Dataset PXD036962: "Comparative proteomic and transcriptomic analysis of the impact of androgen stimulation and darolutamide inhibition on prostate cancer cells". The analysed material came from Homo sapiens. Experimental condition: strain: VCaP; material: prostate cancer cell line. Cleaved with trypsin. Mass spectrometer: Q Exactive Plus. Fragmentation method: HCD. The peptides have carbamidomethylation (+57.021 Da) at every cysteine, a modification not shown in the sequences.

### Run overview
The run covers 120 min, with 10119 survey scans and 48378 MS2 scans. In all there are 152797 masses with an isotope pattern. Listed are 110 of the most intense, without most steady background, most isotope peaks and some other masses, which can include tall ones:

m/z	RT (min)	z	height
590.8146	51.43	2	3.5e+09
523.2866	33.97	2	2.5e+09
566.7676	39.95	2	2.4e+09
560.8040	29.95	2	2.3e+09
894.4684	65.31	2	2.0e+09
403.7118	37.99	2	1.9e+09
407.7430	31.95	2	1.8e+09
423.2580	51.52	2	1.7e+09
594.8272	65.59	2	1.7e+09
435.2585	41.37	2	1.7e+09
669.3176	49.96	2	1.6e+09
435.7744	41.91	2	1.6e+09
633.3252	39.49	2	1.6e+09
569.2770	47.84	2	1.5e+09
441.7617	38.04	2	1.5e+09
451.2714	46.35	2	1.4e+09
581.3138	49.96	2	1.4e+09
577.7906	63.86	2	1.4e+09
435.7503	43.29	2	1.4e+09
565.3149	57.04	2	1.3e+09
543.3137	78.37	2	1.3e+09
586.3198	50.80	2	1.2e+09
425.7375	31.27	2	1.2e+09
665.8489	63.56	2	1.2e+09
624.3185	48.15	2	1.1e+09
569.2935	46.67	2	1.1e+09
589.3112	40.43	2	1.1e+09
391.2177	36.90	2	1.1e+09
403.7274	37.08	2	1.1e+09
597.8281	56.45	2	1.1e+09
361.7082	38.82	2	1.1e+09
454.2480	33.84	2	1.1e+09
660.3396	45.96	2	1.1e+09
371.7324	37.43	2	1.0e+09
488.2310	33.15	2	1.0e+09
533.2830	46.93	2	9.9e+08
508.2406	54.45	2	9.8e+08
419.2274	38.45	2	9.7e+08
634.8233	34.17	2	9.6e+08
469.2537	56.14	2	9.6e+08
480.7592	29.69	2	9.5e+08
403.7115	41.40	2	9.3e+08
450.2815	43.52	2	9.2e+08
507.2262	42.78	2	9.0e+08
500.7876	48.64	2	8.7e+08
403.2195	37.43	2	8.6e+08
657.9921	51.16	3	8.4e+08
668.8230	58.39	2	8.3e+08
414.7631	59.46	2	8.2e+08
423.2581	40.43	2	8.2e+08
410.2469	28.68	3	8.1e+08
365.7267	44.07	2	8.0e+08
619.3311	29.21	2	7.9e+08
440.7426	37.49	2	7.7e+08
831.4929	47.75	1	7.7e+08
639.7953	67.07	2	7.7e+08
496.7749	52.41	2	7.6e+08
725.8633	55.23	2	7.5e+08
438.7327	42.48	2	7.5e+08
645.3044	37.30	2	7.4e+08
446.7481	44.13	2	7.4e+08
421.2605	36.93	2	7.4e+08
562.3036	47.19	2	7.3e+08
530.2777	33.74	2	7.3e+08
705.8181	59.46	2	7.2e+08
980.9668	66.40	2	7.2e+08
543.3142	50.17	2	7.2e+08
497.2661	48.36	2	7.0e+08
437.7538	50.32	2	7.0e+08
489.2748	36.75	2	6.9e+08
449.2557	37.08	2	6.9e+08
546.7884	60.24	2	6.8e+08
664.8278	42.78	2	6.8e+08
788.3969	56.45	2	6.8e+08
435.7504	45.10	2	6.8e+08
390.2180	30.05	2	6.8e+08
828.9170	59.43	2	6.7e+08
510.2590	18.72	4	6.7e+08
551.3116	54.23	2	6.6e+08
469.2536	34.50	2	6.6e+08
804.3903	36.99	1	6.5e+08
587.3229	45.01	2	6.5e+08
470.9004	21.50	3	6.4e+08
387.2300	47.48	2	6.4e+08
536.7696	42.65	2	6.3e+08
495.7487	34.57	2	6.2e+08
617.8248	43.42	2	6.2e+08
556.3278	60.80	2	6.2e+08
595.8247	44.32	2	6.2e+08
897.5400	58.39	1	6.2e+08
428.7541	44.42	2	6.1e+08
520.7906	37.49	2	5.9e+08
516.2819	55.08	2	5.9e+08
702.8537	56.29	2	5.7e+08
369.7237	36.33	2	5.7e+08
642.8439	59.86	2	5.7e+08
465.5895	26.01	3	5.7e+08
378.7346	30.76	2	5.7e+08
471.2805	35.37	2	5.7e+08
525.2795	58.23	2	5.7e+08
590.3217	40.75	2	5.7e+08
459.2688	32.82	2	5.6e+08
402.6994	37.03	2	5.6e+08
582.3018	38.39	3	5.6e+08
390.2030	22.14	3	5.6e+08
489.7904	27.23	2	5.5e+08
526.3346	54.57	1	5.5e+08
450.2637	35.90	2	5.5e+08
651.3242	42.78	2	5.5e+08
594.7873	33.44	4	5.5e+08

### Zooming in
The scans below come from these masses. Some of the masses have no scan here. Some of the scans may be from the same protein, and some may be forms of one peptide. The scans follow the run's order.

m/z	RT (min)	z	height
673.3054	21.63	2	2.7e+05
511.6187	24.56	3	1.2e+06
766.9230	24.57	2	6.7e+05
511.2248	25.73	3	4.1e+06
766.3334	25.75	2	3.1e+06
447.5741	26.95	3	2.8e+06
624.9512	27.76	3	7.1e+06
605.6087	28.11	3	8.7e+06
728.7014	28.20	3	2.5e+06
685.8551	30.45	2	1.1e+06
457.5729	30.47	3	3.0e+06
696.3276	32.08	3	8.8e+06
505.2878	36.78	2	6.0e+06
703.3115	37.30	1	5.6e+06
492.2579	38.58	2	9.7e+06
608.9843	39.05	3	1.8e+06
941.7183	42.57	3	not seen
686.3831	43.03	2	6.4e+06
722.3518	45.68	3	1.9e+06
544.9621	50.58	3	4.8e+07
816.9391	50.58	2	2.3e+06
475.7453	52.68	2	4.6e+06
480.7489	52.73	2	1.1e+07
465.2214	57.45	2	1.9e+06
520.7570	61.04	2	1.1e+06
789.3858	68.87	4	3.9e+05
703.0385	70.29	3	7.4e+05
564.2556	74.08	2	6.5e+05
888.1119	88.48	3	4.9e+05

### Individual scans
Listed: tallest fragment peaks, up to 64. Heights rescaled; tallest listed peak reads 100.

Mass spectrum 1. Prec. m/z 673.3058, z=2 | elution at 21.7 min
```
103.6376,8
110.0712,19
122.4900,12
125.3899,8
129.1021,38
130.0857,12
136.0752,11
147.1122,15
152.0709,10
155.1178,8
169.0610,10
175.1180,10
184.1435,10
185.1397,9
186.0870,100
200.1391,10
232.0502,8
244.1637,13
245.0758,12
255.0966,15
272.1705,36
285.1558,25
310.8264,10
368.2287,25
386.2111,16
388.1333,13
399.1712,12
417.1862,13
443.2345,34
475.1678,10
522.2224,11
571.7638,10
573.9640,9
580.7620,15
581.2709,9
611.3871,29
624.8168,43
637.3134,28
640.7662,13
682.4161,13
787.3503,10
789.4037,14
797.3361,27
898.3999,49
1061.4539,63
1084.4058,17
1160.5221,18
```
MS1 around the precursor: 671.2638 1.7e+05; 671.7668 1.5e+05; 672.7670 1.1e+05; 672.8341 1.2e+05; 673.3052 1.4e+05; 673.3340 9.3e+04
What each peak is:
175.1180 y(1)
386.2111 y(4)
443.2345 y(5)
637.3134 y(7)
797.3361 y(8)
399.1712 y(8)(2+)
898.3999 y(9)
1061.4539 y(10)
1160.5221 y(11)
580.7620 y(11)(2+)
186.0870 b(2)
285.1558 b(3)
522.2224 y(10)-H2O(2+)
571.7638 y(11)-H2O(2+)
169.0610 b(2)-NH3
110.0712 H immonium
136.0752 Y immonium
Plausible peptides:
* GQVYTCGHGPGGR | very high
Protein: Inhibitor of Bruton tyrosine kinase (IBTK, Q9P2D0)

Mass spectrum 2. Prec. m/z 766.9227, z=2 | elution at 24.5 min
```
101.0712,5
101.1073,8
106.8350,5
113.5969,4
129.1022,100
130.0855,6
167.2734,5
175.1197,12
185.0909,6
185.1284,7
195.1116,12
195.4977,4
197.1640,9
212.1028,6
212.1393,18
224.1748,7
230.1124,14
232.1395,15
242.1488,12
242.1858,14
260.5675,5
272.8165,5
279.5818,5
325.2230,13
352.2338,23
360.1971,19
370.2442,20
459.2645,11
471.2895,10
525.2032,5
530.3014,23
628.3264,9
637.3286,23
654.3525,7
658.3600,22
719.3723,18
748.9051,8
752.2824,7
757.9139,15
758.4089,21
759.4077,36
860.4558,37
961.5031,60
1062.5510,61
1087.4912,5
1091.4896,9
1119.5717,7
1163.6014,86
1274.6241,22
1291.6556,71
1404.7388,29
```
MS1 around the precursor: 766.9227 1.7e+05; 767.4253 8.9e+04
What each peak is:
175.1197 y(1)
232.1395 y(2)
360.1971 y(3)
459.2645 y(4)
530.3014 y(5)
658.3600 y(6)
759.4077 y(7)
860.4558 y(8)
961.5031 y(9)
1062.5510 y(10)
1163.6014 y(11)
1291.6556 y(12)
1404.7388 y(13)
242.1858 b(2)
370.2442 b(3)
471.2895 b(4)
1274.6241 y(12)-NH3
637.3286 y(12)-H2O(2+)
224.1748 b(2)-H2O
352.2338 b(3)-H2O
101.1073 a(1)
757.9139 parent-H2O(2+)
758.4089 parent-NH3(2+)
212.1028 internal QT-H2O
230.1124 internal QT
242.1488 internal IQ
101.0712 Q immonium
Plausible peptides:
* KIQTTTTTQAVQGR | very high
Protein: Neurobeachin (NBEA, Q8NFP9)

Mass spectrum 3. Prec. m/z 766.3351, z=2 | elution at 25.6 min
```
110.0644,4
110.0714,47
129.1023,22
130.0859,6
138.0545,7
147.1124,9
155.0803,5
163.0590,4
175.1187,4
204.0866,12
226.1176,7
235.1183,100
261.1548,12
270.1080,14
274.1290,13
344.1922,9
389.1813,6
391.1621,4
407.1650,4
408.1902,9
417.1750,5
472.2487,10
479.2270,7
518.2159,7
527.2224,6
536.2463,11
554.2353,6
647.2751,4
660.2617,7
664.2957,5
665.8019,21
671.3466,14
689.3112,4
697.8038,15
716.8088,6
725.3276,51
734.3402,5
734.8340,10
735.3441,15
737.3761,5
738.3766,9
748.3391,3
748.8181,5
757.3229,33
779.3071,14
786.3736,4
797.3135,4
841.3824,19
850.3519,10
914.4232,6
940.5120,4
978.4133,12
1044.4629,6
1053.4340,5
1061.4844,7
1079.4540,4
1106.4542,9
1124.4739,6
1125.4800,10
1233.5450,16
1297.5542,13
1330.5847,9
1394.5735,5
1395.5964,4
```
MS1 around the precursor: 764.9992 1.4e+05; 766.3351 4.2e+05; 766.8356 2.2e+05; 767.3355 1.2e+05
What each peak is:
147.1124 y(1)
261.1548 y(2)
408.1902 y(3)
479.2270 y(4)
536.2463 y(5)
735.3441 y(7)
978.4133 y(10)
1125.4800 y(11)
1297.5542 y(13)
697.8038 y(14)(2+)
235.1183 b(2)
407.1650 b(4)
554.2353 b(5)
797.3135 b(8)
1053.4340 b(11)
527.2224 b(11)(2+)
1124.4739 b(12)
129.1023 y(1)-H2O
130.0859 y(1)-NH3
344.1922 y(3)-CH4SO
391.1621 y(3)-NH3
472.2487 y(5)-CH4SO
647.2751 y(6)-NH3
671.3466 y(7)-CH4SO
786.3736 y(8)-CH4SO
417.1750 y(8)-NH3(2+)
1233.5450 y(13)-CH4SO
665.8019 y(14)-CH4SO(2+)
274.1290 b(3)-H2O
779.3071 b(8)-H2O
850.3519 b(9)-H2O
518.2159 b(11)-H2O(2+)
1106.4542 b(12)-H2O
757.3229 parent-H2O(2+)
155.0803 internal PG
270.1080 internal PGD
110.0714 H immonium
Plausible peptides:
* HPGDFGADAQGAM(+15.99)NK | very high
Protein: Myoglobin (MB, P02144)

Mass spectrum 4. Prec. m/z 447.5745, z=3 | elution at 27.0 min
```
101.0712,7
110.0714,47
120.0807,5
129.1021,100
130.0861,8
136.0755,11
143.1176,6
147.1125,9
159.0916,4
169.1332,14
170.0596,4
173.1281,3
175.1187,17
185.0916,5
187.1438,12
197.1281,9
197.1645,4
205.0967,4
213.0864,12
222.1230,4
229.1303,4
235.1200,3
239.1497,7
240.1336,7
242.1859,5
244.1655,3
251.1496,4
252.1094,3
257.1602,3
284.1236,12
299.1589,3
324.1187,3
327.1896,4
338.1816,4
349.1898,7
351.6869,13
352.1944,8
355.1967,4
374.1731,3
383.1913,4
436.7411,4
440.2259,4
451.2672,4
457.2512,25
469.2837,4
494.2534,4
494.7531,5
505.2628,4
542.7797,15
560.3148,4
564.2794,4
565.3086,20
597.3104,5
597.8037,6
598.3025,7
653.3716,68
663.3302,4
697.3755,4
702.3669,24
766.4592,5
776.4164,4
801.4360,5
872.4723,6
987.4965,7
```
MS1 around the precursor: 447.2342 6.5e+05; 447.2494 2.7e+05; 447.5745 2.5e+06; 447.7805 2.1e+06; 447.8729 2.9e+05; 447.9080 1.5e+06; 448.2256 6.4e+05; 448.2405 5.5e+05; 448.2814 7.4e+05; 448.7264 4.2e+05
What each peak is:
175.1187 y(1)
338.1816 y(2)
451.2672 y(3)
565.3086 y(4)
702.3669 y(5)
351.6869 y(5)(2+)
801.4360 y(6)
872.4723 y(7)
436.7411 y(7)(2+)
987.4965 y(8)
494.2534 y(8)(2+)
542.7797 y(9)(2+)
257.1602 b(2)
597.8037 y(10)-H2O(2+)
239.1497 b(2)-H2O
240.1336 b(2)-NH3
120.0807 b(2)-H2O(2+)
284.1236 internal PDA
383.1913 internal PDAV
101.0712 Q immonium
110.0714 H immonium
136.0755 Y immonium
598.3025 y(10)-H2O(2+) iso1
Plausible peptides:
* KQPDAVHNIYR | very high
Protein: Oxysterol-binding protein-related protein 1 (OSBPL1A, Q9BXW6)

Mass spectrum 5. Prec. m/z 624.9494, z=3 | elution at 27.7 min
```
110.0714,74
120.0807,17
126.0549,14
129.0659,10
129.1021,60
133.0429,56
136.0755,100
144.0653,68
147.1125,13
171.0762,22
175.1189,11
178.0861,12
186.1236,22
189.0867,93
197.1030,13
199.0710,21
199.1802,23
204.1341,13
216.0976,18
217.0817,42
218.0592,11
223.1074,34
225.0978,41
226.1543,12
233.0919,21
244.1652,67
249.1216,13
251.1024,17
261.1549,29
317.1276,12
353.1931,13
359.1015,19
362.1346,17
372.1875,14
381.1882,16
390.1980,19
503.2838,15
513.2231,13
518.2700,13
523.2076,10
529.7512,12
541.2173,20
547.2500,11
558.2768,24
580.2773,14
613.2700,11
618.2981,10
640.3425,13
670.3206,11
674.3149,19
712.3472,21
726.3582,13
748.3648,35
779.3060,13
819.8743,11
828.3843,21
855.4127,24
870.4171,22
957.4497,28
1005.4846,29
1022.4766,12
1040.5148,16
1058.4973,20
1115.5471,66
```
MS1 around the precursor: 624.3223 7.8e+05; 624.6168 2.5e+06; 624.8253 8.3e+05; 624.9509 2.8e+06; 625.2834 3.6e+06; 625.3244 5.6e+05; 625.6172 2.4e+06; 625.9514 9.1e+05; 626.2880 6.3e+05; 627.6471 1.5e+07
What each peak is:
204.1341 y(2)
261.1549 y(3)
390.1980 y(4)
503.2838 y(5)
640.3425 y(6)
1115.5471 y(10)
558.2768 y(10)(2+)
670.3206 y(12)(2+)
748.3648 y(14)(2+)
828.3843 y(15)(2+)
217.0817 b(2)
186.1236 y(2)-H2O
372.1875 y(4)-H2O
618.2981 y(11)-NH3(2+)
819.8743 y(15)-NH3(2+)
199.0710 b(2)-H2O
359.1015 b(3)-H2O
189.0867 a(2)
317.1276 internal CGV
381.1882 internal GVSH
613.2700 internal PYSQH
726.3582 internal PYSQHL
110.0714 H immonium
133.0429 C(cam) immonium
136.0755 Y immonium
Plausible peptides:
* DTCGVSHPYSQHLEGKG selected as M+1 | very high
Protein: Isoform 2 of Kallikrein-2 (KLK2, P20151-2)

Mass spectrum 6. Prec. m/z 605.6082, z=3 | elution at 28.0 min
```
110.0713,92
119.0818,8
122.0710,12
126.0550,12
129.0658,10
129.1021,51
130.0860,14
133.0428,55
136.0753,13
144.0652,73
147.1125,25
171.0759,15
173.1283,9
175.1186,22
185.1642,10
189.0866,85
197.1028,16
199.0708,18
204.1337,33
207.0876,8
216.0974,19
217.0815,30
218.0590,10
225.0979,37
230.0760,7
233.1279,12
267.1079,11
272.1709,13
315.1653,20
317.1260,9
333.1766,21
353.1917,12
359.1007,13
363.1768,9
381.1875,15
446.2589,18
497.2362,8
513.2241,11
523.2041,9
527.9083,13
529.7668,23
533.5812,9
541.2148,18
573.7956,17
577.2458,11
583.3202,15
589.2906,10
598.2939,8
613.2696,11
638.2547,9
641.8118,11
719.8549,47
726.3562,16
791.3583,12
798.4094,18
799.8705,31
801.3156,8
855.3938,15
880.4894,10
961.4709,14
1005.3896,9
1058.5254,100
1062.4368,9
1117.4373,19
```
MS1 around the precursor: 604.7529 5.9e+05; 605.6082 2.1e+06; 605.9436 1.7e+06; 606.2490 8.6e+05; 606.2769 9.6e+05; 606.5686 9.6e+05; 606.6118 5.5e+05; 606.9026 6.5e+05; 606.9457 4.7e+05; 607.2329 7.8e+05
What each peak is:
147.1125 y(1)
204.1337 y(2)
333.1766 y(3)
446.2589 y(4)
583.3202 y(5)
798.4094 y(7)
961.4709 y(8)
1058.5254 y(9)
529.7668 y(9)(2+)
598.2939 y(10)(2+)
641.8118 y(11)(2+)
719.8549 y(13)(2+)
799.8705 y(14)(2+)
533.5812 y(14)(3+)
217.0815 b(2)
129.1021 y(1)-H2O
130.0860 y(1)-NH3
315.1653 y(3)-H2O
589.2906 y(10)-H2O(2+)
791.3583 y(14)-NH3(2+)
199.0708 b(2)-H2O
359.1007 b(3)-H2O
189.0866 a(2)
197.1028 internal SH-CO
207.0876 internal SH-H2O
216.0974 internal SQ
218.0590 internal CG
225.0979 internal SH
317.1260 internal CGV
381.1875 internal GVSH
613.2696 internal PYSQH
726.3562 internal PYSQHL
110.0713 H immonium
133.0428 C(cam) immonium
136.0753 Y immonium
Plausible peptides:
* DTCGVSHPYSQHLEGK | very high
Protein: Isoform 2 of Kallikrein-2 (KLK2, P20151-2)

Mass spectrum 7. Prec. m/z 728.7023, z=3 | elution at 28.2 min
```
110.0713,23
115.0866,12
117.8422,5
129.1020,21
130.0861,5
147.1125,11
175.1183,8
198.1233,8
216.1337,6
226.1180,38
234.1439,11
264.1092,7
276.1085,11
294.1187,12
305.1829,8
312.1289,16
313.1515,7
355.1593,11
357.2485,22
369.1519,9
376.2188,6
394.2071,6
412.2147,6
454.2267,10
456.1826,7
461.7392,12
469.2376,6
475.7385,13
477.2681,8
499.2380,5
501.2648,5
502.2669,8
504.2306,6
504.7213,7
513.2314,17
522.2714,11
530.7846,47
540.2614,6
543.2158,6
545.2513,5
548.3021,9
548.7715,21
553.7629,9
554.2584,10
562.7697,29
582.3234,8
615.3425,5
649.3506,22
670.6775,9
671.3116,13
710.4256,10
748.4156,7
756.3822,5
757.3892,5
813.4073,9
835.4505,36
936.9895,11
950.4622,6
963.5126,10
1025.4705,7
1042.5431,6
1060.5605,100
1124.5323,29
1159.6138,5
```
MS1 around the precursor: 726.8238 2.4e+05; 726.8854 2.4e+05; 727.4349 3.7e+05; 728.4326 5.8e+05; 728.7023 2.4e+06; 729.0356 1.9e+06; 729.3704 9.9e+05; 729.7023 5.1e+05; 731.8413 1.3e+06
What each peak is:
147.1125 y(1)
234.1439 y(2)
305.1829 y(3)
376.2188 y(4)
477.2681 y(5)
548.3021 y(6)
649.3506 y(7)
748.4156 y(8)
835.4505 y(9)
963.5126 y(10)
1060.5605 y(11)
530.7846 y(11)(2+)
1159.6138 y(12)
757.3892 y(15)(2+)
936.9895 y(19)(2+)
670.6775 y(20)(3+)
312.1289 b(3)
369.1519 b(4)
456.1826 b(5)
543.2158 b(6)
671.3116 b(7)
1025.4705 b(10)
513.2314 b(10)(2+)
1124.5323 b(11)
562.7697 b(11)(2+)
129.1020 y(1)-H2O
130.0861 y(1)-NH3
216.1337 y(2)-H2O
1042.5431 y(11)-H2O
522.2714 y(11)-NH3(2+)
294.1187 b(3)-H2O
504.2306 b(10)-H2O(2+)
504.7213 b(10)-NH3(2+)
553.7629 b(11)-H2O(2+)
554.2584 b(11)-NH3(2+)
198.1233 internal PQ-CO
226.1180 internal PQ
313.1515 internal PQS
355.1593 internal PQE
454.2267 internal PQEV
110.0713 H immonium
Plausible peptides:
* SSHGSSKPQEVPQSVTATAASK | very high
Protein: Neurobeachin (NBEA, Q8NFP9)

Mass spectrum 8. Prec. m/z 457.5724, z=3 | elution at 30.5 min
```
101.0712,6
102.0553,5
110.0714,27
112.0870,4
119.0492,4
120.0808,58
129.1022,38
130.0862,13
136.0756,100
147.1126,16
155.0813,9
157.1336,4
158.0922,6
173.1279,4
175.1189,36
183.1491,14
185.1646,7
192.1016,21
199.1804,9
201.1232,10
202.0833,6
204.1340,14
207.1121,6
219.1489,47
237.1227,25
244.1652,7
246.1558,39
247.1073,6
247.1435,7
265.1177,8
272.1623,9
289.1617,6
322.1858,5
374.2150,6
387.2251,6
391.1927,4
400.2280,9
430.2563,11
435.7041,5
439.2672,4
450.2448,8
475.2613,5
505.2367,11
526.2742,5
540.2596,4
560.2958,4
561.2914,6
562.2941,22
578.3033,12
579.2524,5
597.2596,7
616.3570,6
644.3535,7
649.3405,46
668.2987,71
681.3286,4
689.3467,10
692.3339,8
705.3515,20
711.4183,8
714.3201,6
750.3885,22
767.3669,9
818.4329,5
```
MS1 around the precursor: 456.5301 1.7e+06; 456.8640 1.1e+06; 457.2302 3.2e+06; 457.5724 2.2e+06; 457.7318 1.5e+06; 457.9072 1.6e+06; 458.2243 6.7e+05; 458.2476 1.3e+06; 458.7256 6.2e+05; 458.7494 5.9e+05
What each peak is:
175.1189 y(1)
374.2150 y(3)
475.2613 y(4)
562.2941 y(5)
597.2596 b(6)
158.0922 y(1)-NH3
579.2524 b(6)-H2O
692.3339 b(7)-H2O
101.0712 Q immonium
110.0714 H immonium
112.0870 R-NH3 immonium
Plausible peptides:
* SVHDASLVSTAQR | high
Protein: Zinc finger protein 761 (ZNF761, Q86XN6)

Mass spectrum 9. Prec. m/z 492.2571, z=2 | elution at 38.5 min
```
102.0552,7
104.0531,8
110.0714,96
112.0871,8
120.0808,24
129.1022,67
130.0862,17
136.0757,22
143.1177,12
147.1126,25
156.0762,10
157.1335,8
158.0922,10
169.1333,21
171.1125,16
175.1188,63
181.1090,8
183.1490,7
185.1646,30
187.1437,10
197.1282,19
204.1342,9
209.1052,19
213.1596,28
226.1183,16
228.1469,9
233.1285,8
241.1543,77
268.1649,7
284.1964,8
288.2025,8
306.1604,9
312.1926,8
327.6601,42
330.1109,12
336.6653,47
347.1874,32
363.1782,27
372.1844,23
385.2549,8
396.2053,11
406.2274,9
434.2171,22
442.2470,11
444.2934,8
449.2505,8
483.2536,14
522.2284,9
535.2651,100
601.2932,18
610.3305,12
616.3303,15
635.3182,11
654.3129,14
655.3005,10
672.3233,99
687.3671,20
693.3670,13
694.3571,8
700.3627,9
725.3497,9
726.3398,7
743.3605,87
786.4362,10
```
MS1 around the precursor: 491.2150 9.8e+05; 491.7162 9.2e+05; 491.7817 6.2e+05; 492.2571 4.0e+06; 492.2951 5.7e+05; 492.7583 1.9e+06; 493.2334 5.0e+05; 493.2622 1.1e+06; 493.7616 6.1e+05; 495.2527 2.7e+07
What each peak is:
175.1188 y(1)
306.1604 y(2)
434.2171 y(3)
535.2651 y(4)
672.3233 y(5)
336.6653 y(5)(2+)
743.3605 y(6)
372.1844 y(6)(2+)
241.1543 b(2)
312.1926 b(3)
449.2505 b(4)
158.0922 y(1)-NH3
654.3129 y(5)-H2O
655.3005 y(5)-NH3
327.6601 y(5)-H2O(2+)
725.3497 y(6)-H2O
726.3398 y(6)-NH3
363.1782 y(6)-H2O(2+)
213.1596 a(2)
284.1964 a(3)
483.2536 parent-H2O(2+)
181.1090 internal AH-CO
209.1052 internal AH
104.0531 M immonium
110.0714 H immonium
112.0871 R-NH3 immonium
Plausible peptides:
* (+27.99)-VIAHTQMR | high
Protein: Large ribosomal subunit protein uL3 (RPL3, P39023)

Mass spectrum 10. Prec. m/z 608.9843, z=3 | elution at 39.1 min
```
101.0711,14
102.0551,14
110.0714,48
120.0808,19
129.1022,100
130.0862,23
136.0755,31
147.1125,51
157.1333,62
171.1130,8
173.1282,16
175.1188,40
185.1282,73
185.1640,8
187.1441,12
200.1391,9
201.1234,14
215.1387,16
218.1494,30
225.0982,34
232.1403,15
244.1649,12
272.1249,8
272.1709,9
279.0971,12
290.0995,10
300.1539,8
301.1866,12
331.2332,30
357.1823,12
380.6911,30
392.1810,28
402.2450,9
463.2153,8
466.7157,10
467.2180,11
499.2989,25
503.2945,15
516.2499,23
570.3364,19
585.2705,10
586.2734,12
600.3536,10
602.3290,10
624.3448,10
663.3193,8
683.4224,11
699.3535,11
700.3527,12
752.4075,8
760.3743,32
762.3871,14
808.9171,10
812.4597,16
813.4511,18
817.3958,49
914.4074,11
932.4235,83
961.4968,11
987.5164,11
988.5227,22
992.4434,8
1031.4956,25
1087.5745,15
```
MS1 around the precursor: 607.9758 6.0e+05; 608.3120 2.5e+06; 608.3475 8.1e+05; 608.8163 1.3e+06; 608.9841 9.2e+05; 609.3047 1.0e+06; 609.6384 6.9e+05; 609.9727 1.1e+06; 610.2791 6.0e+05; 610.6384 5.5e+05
What each peak is:
175.1188 y(1)
402.2450 y(3)
499.2989 y(4)
570.3364 y(5)
683.4224 y(6)
812.4597 y(7)
357.1823 b(3)
624.3448 b(6)
752.4075 b(7)
817.3958 b(15)-NH3(2+)
101.0711 Q immonium
102.0551 E immonium
Plausible peptides:
* AERPGLQNM(+15.99)ELAPVQR | high
Protein: LLGL scribble cell polarity complex component 2 (LLGL2, Q6P1M3)

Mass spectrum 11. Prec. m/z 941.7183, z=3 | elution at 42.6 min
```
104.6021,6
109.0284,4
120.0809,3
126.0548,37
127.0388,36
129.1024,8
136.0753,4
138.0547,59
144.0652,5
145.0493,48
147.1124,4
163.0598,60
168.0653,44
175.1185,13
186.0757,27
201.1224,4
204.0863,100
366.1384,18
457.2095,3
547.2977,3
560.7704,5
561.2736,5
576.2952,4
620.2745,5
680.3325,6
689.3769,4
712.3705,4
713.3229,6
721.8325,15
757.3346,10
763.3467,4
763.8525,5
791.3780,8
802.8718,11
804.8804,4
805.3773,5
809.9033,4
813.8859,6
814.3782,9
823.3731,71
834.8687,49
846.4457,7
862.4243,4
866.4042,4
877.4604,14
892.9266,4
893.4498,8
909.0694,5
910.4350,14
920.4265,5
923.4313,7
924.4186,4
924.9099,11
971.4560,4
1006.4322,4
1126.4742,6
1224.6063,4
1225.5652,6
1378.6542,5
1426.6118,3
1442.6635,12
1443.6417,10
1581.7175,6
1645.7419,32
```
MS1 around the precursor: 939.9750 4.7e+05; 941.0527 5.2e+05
What each peak is:
147.1124 y(1)
457.2095 y(3)
620.2745 y(4)
757.3346 y(5)
971.4560 y(7)
129.1024 y(1)-H2O
805.3773 b(7)-H2O
201.1224 a(2)
138.0547 HexNAc fragment oxonium
144.0652 HexNAc fragment oxonium
168.0653 HexNAc-2H2O oxonium
186.0757 HexNAc-H2O oxonium
204.0863 HexNAc oxonium
366.1384 HexHexNAc oxonium
721.8325 Y0(2+)
823.3731 Y1(2+)
924.9099 Y2(2+)
1442.6635 Y0
1645.7419 Y1
136.0753 Y immonium
Plausible peptides:
* DLN(+1378.48)ETIHYM(+15.99)YK selected as M+2 | high
Protein: Legumain (LGMN, Q99538)

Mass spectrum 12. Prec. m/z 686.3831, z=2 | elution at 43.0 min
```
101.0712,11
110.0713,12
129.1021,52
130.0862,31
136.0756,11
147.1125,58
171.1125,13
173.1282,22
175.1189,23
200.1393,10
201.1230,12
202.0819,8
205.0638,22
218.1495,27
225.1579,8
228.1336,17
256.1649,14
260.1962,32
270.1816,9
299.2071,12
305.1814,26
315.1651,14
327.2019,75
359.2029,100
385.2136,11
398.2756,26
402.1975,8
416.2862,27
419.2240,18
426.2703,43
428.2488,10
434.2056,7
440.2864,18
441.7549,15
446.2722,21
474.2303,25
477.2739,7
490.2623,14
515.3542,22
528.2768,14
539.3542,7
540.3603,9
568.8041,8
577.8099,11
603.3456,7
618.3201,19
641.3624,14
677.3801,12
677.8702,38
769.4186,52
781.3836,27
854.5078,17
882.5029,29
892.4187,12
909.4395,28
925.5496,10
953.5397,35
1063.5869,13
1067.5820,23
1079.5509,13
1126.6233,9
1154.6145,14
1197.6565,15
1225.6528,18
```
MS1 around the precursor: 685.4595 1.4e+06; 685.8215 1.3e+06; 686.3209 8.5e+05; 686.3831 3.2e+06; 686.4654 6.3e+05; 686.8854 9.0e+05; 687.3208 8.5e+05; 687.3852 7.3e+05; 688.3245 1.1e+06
What each peak is:
147.1125 y(1)
218.1495 y(2)
305.1814 y(3)
419.2240 y(4)
490.2623 y(5)
603.3456 y(6)
528.2768 b(4)
641.3624 b(5)
769.4186 b(6)
385.2136 b(6)(2+)
882.5029 b(7)
441.7549 b(7)(2+)
953.5397 b(8)
477.2739 b(8)(2+)
1067.5820 b(9)
1154.6145 b(10)
577.8099 b(10)(2+)
1225.6528 b(11)
129.1021 y(1)-H2O
130.0862 y(1)-NH3
200.1393 y(2)-H2O
201.1230 y(2)-NH3
402.1975 y(4)-NH3
568.8041 b(10)-H2O(2+)
854.5078 a(7)
925.5496 a(8)
1126.6233 a(10)
1197.6565 a(11)
677.3801 parent-H2O(2+)
677.8702 parent-NH3(2+)
426.2703 internal LQLA
101.0712 Q immonium
Plausible peptides:
* RLEELQLANSAK | very high
Protein: Myotubularin (MTM1, Q13496)

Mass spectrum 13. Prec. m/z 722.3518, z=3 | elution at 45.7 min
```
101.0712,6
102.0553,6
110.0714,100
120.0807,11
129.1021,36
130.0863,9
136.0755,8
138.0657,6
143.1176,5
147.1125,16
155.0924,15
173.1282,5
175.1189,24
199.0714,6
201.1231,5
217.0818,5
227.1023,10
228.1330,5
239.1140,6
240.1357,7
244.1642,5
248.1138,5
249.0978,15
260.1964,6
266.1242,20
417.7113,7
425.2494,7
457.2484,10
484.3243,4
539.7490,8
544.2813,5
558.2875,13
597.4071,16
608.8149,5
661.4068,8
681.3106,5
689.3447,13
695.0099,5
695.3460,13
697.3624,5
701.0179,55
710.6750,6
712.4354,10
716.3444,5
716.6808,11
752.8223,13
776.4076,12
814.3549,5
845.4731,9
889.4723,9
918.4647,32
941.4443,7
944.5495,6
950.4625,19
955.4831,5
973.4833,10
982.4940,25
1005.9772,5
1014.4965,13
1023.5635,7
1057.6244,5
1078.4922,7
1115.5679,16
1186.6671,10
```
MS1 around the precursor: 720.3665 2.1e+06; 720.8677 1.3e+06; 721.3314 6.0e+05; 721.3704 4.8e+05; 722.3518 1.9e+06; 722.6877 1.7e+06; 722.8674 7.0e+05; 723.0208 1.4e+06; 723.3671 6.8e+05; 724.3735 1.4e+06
What each peak is:
175.1189 y(1)
661.4068 y(5)
457.2484 y(7)(2+)
544.2813 y(9)(2+)
950.4625 y(16)(2+)
1014.4965 y(17)(2+)
266.1242 b(2)
417.7113 b(7)(2+)
1078.4922 b(9)
539.7490 b(9)(2+)
752.8223 b(13)(2+)
484.3243 y(4)-CH4SO
597.4071 y(5)-CH4SO
712.4354 y(6)-CH4SO
425.2494 y(7)-CH4SO(2+)
1023.5635 y(9)-CH4SO
918.4647 y(16)-CH4SO(2+)
982.4940 y(17)-CH4SO(2+)
1005.9772 y(17)-NH3(2+)
248.1138 b(2)-H2O
249.0978 b(2)-NH3
701.0179 parent-CH4SO(3+)
716.3444 parent-H2O(3+)
716.6808 parent-NH3(3+)
101.0712 Q immonium
102.0553 E immonium
110.0714 H immonium
Plausible peptides:
* HQSLRPDEDSSHDLM(+15.99)LLR | high
Protein: Isoform 2 of Kallikrein-2 (KLK2, P20151-2) (or a close relative)

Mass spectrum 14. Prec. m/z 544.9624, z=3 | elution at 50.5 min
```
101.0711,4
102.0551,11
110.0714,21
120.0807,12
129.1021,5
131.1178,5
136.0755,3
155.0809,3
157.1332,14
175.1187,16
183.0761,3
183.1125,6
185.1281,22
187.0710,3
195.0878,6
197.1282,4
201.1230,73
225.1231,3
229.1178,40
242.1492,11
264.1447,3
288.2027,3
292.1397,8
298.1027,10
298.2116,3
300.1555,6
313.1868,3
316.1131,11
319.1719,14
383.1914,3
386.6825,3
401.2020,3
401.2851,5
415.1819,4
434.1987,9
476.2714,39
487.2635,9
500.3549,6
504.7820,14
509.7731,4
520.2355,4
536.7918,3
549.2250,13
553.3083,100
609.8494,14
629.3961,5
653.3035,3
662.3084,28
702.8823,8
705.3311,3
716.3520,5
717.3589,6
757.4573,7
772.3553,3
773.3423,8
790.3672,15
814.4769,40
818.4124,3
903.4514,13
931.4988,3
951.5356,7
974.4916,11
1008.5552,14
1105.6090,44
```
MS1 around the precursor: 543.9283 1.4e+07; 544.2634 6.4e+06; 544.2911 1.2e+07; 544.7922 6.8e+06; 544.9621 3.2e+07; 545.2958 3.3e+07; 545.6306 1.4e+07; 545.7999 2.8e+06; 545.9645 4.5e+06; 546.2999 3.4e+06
What each peak is:
175.1187 y(1)
288.2027 y(2)
401.2851 y(3)
500.3549 y(4)
629.3961 y(5)
757.4573 y(6)
814.4769 y(7)
951.5356 y(8)
476.2714 y(8)(2+)
1008.5552 y(9)
504.7820 y(9)(2+)
1105.6090 y(10)
553.3083 y(10)(2+)
609.8494 y(11)(2+)
702.8823 y(13)(2+)
229.1178 b(2)
300.1555 b(3)
415.1819 b(4)
401.2020 b(8)-H2O(2+)
201.1230 a(2)
155.0809 internal PG
187.0710 internal AD
195.0878 internal GH
292.1397 internal PGH
298.1027 internal EAD-H2O
316.1131 internal EAD
383.1914 internal DIPG
101.0711 Q immonium
102.0551 E immonium
110.0714 H immonium
Plausible peptides:
* VEADIPGHGQEVLIR | very high
Protein: Myoglobin (MB, P02144)

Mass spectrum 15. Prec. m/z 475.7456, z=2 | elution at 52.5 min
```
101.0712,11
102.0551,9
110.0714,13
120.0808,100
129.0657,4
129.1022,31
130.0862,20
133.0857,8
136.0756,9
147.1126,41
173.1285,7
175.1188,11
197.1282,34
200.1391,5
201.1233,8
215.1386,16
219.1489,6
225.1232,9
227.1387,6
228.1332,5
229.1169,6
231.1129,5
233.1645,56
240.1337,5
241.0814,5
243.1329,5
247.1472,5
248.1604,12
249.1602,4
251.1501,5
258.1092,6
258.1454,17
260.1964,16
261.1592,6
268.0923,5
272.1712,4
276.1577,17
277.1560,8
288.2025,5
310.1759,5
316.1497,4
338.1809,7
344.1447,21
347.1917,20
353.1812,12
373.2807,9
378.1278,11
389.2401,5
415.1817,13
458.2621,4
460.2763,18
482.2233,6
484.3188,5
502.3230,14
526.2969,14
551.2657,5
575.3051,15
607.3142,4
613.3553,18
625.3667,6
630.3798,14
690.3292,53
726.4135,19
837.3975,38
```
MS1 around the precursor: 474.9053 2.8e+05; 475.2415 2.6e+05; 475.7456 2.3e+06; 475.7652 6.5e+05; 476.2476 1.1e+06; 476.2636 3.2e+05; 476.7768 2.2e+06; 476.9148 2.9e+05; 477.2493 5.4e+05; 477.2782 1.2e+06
What each peak is:
147.1126 y(1)
276.1577 y(2)
347.1917 y(3)
460.2763 y(4)
575.3051 y(5)
690.3292 y(6)
837.3975 y(7)
261.1592 b(2)
129.1022 y(1)-H2O
130.0862 y(1)-NH3
258.1454 y(2)-H2O
233.1645 a(2)
201.1233 internal DL-CO
229.1169 internal DL
344.1447 internal DDL
378.1278 internal FDD
415.1817 internal DDLA
102.0551 E immonium
120.0808 F immonium
Plausible peptides:
* LFDDLAEK | very high
Protein: Proteasome activator complex subunit 4 (PSME4, Q14997)

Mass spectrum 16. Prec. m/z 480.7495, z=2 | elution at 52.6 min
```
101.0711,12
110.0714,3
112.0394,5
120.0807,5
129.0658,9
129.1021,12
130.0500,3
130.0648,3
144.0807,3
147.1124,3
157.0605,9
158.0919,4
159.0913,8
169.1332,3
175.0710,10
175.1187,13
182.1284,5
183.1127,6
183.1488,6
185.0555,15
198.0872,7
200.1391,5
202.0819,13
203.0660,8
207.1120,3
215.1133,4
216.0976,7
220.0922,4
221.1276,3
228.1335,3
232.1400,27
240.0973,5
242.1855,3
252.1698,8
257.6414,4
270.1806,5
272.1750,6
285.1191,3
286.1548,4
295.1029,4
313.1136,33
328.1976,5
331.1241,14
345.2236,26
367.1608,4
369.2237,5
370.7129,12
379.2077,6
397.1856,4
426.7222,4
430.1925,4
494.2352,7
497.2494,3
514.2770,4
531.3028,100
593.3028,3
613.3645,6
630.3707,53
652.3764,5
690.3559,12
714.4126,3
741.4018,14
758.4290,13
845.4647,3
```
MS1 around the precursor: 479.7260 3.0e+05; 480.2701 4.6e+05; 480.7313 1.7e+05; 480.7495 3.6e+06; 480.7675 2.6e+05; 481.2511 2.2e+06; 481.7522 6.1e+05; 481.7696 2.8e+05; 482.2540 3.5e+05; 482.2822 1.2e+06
What each peak is:
175.1187 y(1)
232.1400 y(2)
345.2236 y(3)
531.3028 y(4)
630.3707 y(5)
758.4290 y(6)
845.4647 y(7)
203.0660 b(2)
331.1241 b(3)
430.1925 b(4)
158.0919 y(1)-NH3
215.1133 y(2)-NH3
328.1976 y(3)-NH3
514.2770 y(4)-NH3
257.6414 y(4)-NH3(2+)
741.4018 y(6)-NH3
185.0555 b(2)-H2O
313.1136 b(3)-H2O
175.0710 a(2)
198.0872 internal SQ-H2O
200.1391 internal QV-CO
216.0976 internal SQ
228.1335 internal QV
286.1548 internal VW
101.0711 Q immonium
159.0913 W immonium
Plausible peptides:
* N(+0.98)SQVWLGR | very high
Protein: Isoform 2 of Kallikrein-2 (KLK2, P20151-2) (or a close relative)

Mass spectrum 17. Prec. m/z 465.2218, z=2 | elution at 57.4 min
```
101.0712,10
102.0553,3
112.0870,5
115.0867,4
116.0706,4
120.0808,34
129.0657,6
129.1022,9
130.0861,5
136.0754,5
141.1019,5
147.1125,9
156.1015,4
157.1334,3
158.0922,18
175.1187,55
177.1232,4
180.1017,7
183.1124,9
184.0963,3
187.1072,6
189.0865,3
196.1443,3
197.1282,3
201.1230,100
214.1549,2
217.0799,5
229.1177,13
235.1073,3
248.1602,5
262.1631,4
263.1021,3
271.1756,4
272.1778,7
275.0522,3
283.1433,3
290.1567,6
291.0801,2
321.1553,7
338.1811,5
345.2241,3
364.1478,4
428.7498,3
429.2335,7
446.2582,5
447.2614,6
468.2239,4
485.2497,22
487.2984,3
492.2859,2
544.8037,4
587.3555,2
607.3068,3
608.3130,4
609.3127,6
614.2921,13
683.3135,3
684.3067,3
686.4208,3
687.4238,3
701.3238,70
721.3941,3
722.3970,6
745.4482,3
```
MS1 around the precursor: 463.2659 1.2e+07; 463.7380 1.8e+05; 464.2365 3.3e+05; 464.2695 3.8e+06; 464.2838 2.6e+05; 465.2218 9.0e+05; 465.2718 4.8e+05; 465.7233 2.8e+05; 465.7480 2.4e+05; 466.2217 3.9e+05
What each peak is:
175.1187 y(1)
338.1811 y(2)
485.2497 y(3)
614.2921 y(4)
701.3238 y(5)
229.1177 b(2)
158.0922 y(1)-NH3
321.1553 y(2)-NH3
468.2239 y(3)-NH3
683.3135 y(5)-H2O
201.1230 a(2)
189.0865 internal SE-CO
217.0799 internal SE
364.1478 internal SEF
102.0553 E immonium
112.0870 R-NH3 immonium
120.0808 F immonium
136.0754 Y immonium
Plausible peptides:
* DLSEFYR | very high
Protein: Inhibitor of Bruton tyrosine kinase (IBTK, Q9P2D0)

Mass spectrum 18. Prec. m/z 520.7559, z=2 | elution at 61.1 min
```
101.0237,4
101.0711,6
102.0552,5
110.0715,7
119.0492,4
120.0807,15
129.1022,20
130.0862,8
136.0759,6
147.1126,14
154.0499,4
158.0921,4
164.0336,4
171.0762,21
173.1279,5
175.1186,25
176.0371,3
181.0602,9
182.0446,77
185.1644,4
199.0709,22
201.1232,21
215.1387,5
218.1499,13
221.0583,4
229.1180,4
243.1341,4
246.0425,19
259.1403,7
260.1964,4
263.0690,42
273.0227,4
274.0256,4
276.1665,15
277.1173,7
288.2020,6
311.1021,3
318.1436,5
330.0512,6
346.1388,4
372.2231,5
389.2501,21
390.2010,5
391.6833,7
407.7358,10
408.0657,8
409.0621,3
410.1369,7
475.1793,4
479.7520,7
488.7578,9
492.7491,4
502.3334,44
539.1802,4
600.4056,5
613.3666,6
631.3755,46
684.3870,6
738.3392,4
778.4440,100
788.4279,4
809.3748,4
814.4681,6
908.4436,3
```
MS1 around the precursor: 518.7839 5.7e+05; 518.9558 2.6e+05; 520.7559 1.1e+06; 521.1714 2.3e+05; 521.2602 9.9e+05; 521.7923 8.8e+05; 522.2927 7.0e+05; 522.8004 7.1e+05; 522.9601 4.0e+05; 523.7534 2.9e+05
What each peak is:
175.1186 y(1)
276.1665 y(2)
389.2501 y(3)
502.3334 y(4)
631.3755 y(5)
778.4440 y(6)
263.0690 b(2)
410.1369 b(3)
539.1802 b(4)
158.0921 y(1)-NH3
259.1403 y(2)-NH3
372.2231 y(3)-NH3
613.3666 y(5)-H2O
199.0709 b(2)-CH4SO
346.1388 b(3)-CH4SO
475.1793 b(4)-CH4SO
488.7578 parent-CH4SO(2+)
215.1387 internal LT
243.1341 internal EI
277.1173 internal FE
390.2010 internal FEI
102.0552 E immonium
120.0807 F immonium
Plausible peptides:
* DM(+15.99)FEILTR | very high
Protein: Myotubularin (MTM1, Q13496)

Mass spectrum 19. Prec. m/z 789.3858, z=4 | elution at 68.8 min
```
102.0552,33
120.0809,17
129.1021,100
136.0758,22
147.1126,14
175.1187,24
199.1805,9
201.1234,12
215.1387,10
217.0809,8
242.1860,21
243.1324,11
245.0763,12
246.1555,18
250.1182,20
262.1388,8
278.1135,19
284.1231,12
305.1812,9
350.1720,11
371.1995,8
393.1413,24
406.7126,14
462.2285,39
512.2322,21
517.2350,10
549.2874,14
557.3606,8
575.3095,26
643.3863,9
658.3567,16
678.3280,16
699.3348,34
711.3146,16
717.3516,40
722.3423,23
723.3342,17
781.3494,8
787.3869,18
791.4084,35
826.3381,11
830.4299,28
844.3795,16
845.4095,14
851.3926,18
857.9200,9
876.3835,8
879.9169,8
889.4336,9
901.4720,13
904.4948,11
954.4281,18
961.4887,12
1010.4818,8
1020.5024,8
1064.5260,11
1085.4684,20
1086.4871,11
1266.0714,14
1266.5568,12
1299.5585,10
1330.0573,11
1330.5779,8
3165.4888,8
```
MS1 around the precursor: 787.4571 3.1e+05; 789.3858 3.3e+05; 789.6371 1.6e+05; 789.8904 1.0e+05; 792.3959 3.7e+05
What each peak is:
147.1126 y(1)
549.2874 y(5)
678.3280 y(6)
791.4084 y(7)
904.4948 y(8)
1064.5260 y(9)
517.2350 b(5)
717.3516 b(7)
830.4299 b(8)
901.4720 b(9)
845.4095 b(16)(2+)
129.1021 y(1)-H2O
250.1182 b(5)-H2O(2+)
699.3348 b(7)-H2O
350.1720 b(7)-H2O(2+)
406.7126 b(8)-H2O(2+)
879.9169 b(17)-H2O(2+)
102.0552 E immonium
Plausible peptides:
* RASSDLSIASSEEDKLSQNACILESVSEK selected as M+1 | low
* RASSDLSIASSEEDKLSQN(+0.98)ACILESVSEK | very low
* RASSDLSIASSEEDKLSQ(+0.98)NACILESVSEK | very low
The extra dalton could be deamidation or an isotope peak.
Protein: STE20-like serine/threonine-protein kinase (SLK, Q9H2G2)

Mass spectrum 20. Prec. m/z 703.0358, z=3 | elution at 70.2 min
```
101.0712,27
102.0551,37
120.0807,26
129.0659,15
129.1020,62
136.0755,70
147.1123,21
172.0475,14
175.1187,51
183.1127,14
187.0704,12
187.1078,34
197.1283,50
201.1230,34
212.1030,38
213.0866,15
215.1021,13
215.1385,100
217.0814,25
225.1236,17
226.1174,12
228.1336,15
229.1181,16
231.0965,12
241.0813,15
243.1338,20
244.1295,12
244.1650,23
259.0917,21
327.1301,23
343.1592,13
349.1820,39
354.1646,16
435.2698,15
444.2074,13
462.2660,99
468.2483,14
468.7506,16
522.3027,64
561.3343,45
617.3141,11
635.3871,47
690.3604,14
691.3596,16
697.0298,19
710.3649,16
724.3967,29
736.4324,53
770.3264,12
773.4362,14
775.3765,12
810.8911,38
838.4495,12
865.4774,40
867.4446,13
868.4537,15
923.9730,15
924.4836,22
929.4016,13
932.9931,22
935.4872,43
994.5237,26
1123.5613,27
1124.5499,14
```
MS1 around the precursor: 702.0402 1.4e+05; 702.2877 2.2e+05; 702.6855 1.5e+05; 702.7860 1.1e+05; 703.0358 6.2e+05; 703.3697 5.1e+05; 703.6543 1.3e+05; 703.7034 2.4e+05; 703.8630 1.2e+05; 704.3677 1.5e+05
What each peak is:
175.1187 y(1)
435.2698 y(3)
522.3027 y(4)
635.3871 y(5)
736.4324 y(6)
865.4774 y(7)
994.5237 y(8)
1123.5613 y(9)
690.3604 y(11)(2+)
932.9931 y(15)(2+)
243.1338 b(2)
617.3141 y(10)-H2O(2+)
923.9730 y(15)-H2O(2+)
225.1236 b(2)-H2O
354.1646 b(3)-H2O
710.3649 b(6)-H2O
102.0551 a(1)
215.1385 a(2)
697.0298 parent-H2O(3+)
101.0712 Q immonium
120.0807 F immonium
Plausible peptides:
* EIEDKLKQEEETLSFIR | very high
Protein: Exocyst complex component 7 (EXOC7, Q9UPT5)

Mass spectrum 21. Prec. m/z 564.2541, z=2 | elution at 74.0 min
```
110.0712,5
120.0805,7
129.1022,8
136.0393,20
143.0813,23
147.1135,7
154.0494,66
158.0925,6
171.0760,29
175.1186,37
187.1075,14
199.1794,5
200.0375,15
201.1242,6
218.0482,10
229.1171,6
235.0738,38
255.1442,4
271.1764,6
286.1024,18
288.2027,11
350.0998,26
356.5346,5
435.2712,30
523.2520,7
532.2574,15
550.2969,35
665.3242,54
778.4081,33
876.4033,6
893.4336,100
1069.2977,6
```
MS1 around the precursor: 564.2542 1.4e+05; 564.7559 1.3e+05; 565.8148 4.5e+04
What each peak is:
175.1186 y(1)
288.2027 y(2)
435.2712 y(3)
550.2969 y(4)
665.3242 y(5)
778.4081 y(6)
893.4336 y(7)
235.0738 b(2)
350.0998 b(3)
158.0925 y(1)-NH3
271.1764 y(2)-NH3
876.4033 y(7)-NH3
171.0760 b(2)-CH4SO
286.1024 b(3)-CH4SO
532.2574 parent-CH4SO(2+)
201.1242 internal DI-CO
229.1171 internal DI
120.0805 F immonium
Plausible peptides:
* SM(+15.99)DIDDFIR | very high
Protein: Dimethyladenosine transferase (DIMT1, Q9UNQ2)

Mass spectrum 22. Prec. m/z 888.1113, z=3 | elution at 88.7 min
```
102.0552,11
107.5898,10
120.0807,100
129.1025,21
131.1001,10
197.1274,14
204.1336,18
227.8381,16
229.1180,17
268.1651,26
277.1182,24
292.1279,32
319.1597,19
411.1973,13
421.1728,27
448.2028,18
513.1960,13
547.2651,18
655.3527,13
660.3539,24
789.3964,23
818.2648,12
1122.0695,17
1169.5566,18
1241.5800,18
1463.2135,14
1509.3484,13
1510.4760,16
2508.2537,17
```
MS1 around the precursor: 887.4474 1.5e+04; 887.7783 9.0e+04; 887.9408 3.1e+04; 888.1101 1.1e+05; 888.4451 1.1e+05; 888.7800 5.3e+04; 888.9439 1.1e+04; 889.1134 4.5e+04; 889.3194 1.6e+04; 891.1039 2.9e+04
What each peak is: none made
Plausible peptides: no confident match

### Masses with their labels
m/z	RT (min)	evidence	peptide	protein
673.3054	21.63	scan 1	GQVYTCGHGPGGR	IBTK
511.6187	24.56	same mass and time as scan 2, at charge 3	KIQTTTTTQAVQGR	NBEA
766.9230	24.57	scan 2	KIQTTTTTQAVQGR	NBEA
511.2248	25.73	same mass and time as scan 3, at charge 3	HPGDFGADAQGAM(+15.99)NK	MB
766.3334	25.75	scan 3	HPGDFGADAQGAM(+15.99)NK	MB
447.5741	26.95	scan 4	KQPDAVHNIYR	OSBPL1A
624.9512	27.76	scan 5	DTCGVSHPYSQHLEGKG selected as M+1	KLK2
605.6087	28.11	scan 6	DTCGVSHPYSQHLEGK	KLK2
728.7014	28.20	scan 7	SSHGSSKPQEVPQSVTATAASK	NBEA
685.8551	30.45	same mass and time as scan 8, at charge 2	SVHDASLVSTAQR	ZNF761
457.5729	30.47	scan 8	SVHDASLVSTAQR	ZNF761
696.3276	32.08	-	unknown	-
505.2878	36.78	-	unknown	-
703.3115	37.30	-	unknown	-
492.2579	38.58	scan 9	(+27.99)-VIAHTQMR	RPL3
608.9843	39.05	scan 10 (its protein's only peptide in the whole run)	AERPGLQNM(+15.99)ELAPVQR	LLGL2 (rests on one peptide)
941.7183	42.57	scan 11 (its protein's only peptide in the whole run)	DLN(+1378.48)ETIHYM(+15.99)YK selected as M+2	LGMN (rests on one peptide)
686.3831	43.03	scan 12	RLEELQLANSAK	MTM1
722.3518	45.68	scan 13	HQSLRPDEDSSHDLM(+15.99)LLR	KLK2 (or a close relative)
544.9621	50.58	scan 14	VEADIPGHGQEVLIR	MB
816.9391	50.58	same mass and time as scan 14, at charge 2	VEADIPGHGQEVLIR	MB
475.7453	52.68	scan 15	LFDDLAEK	PSME4
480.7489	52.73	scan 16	N(+0.98)SQVWLGR	KLK2 (or a close relative)
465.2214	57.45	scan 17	DLSEFYR	IBTK
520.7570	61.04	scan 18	DM(+15.99)FEILTR	MTM1
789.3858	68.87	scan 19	RASSDLSIASSEEDKLSQNACILESVSEK selected as M+1 (uncertain)	SLK
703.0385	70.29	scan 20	EIEDKLKQEEETLSFIR	EXOC7
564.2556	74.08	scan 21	SM(+15.99)DIDDFIR	DIMT1
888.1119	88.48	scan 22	unknown	-

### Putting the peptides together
- Scans 1 and 17: 2 peptides of Inhibitor of Bruton tyrosine kinase (IBTK, Q9P2D0). These scans cover residues 196-208 and 922-928 of its 1353 residues.
- Scans 2 and 7: 2 peptides of Neurobeachin (NBEA, Q8NFP9). These scans cover residues 1279-1292 and 1497-1518 of its 2946 residues.
- Scans 3 and 14: 2 peptides of Myoglobin (MB, P02144). These scans cover residues 18-32 and 120-134 of its 154 residues.
- Scans 5, 6, 13 and 16: 4 peptides of Isoform 2 of Kallikrein-2 (KLK2, P20151-2). These scans cover residues 70-77, 108-125 and 207-223 of its 223 residues. 2 of the peptides could also come from a close relative.
- Scans 12 and 18: 2 peptides of Myotubularin (MTM1, Q13496). These scans cover residues 132-139 and 570-581 of its 603 residues.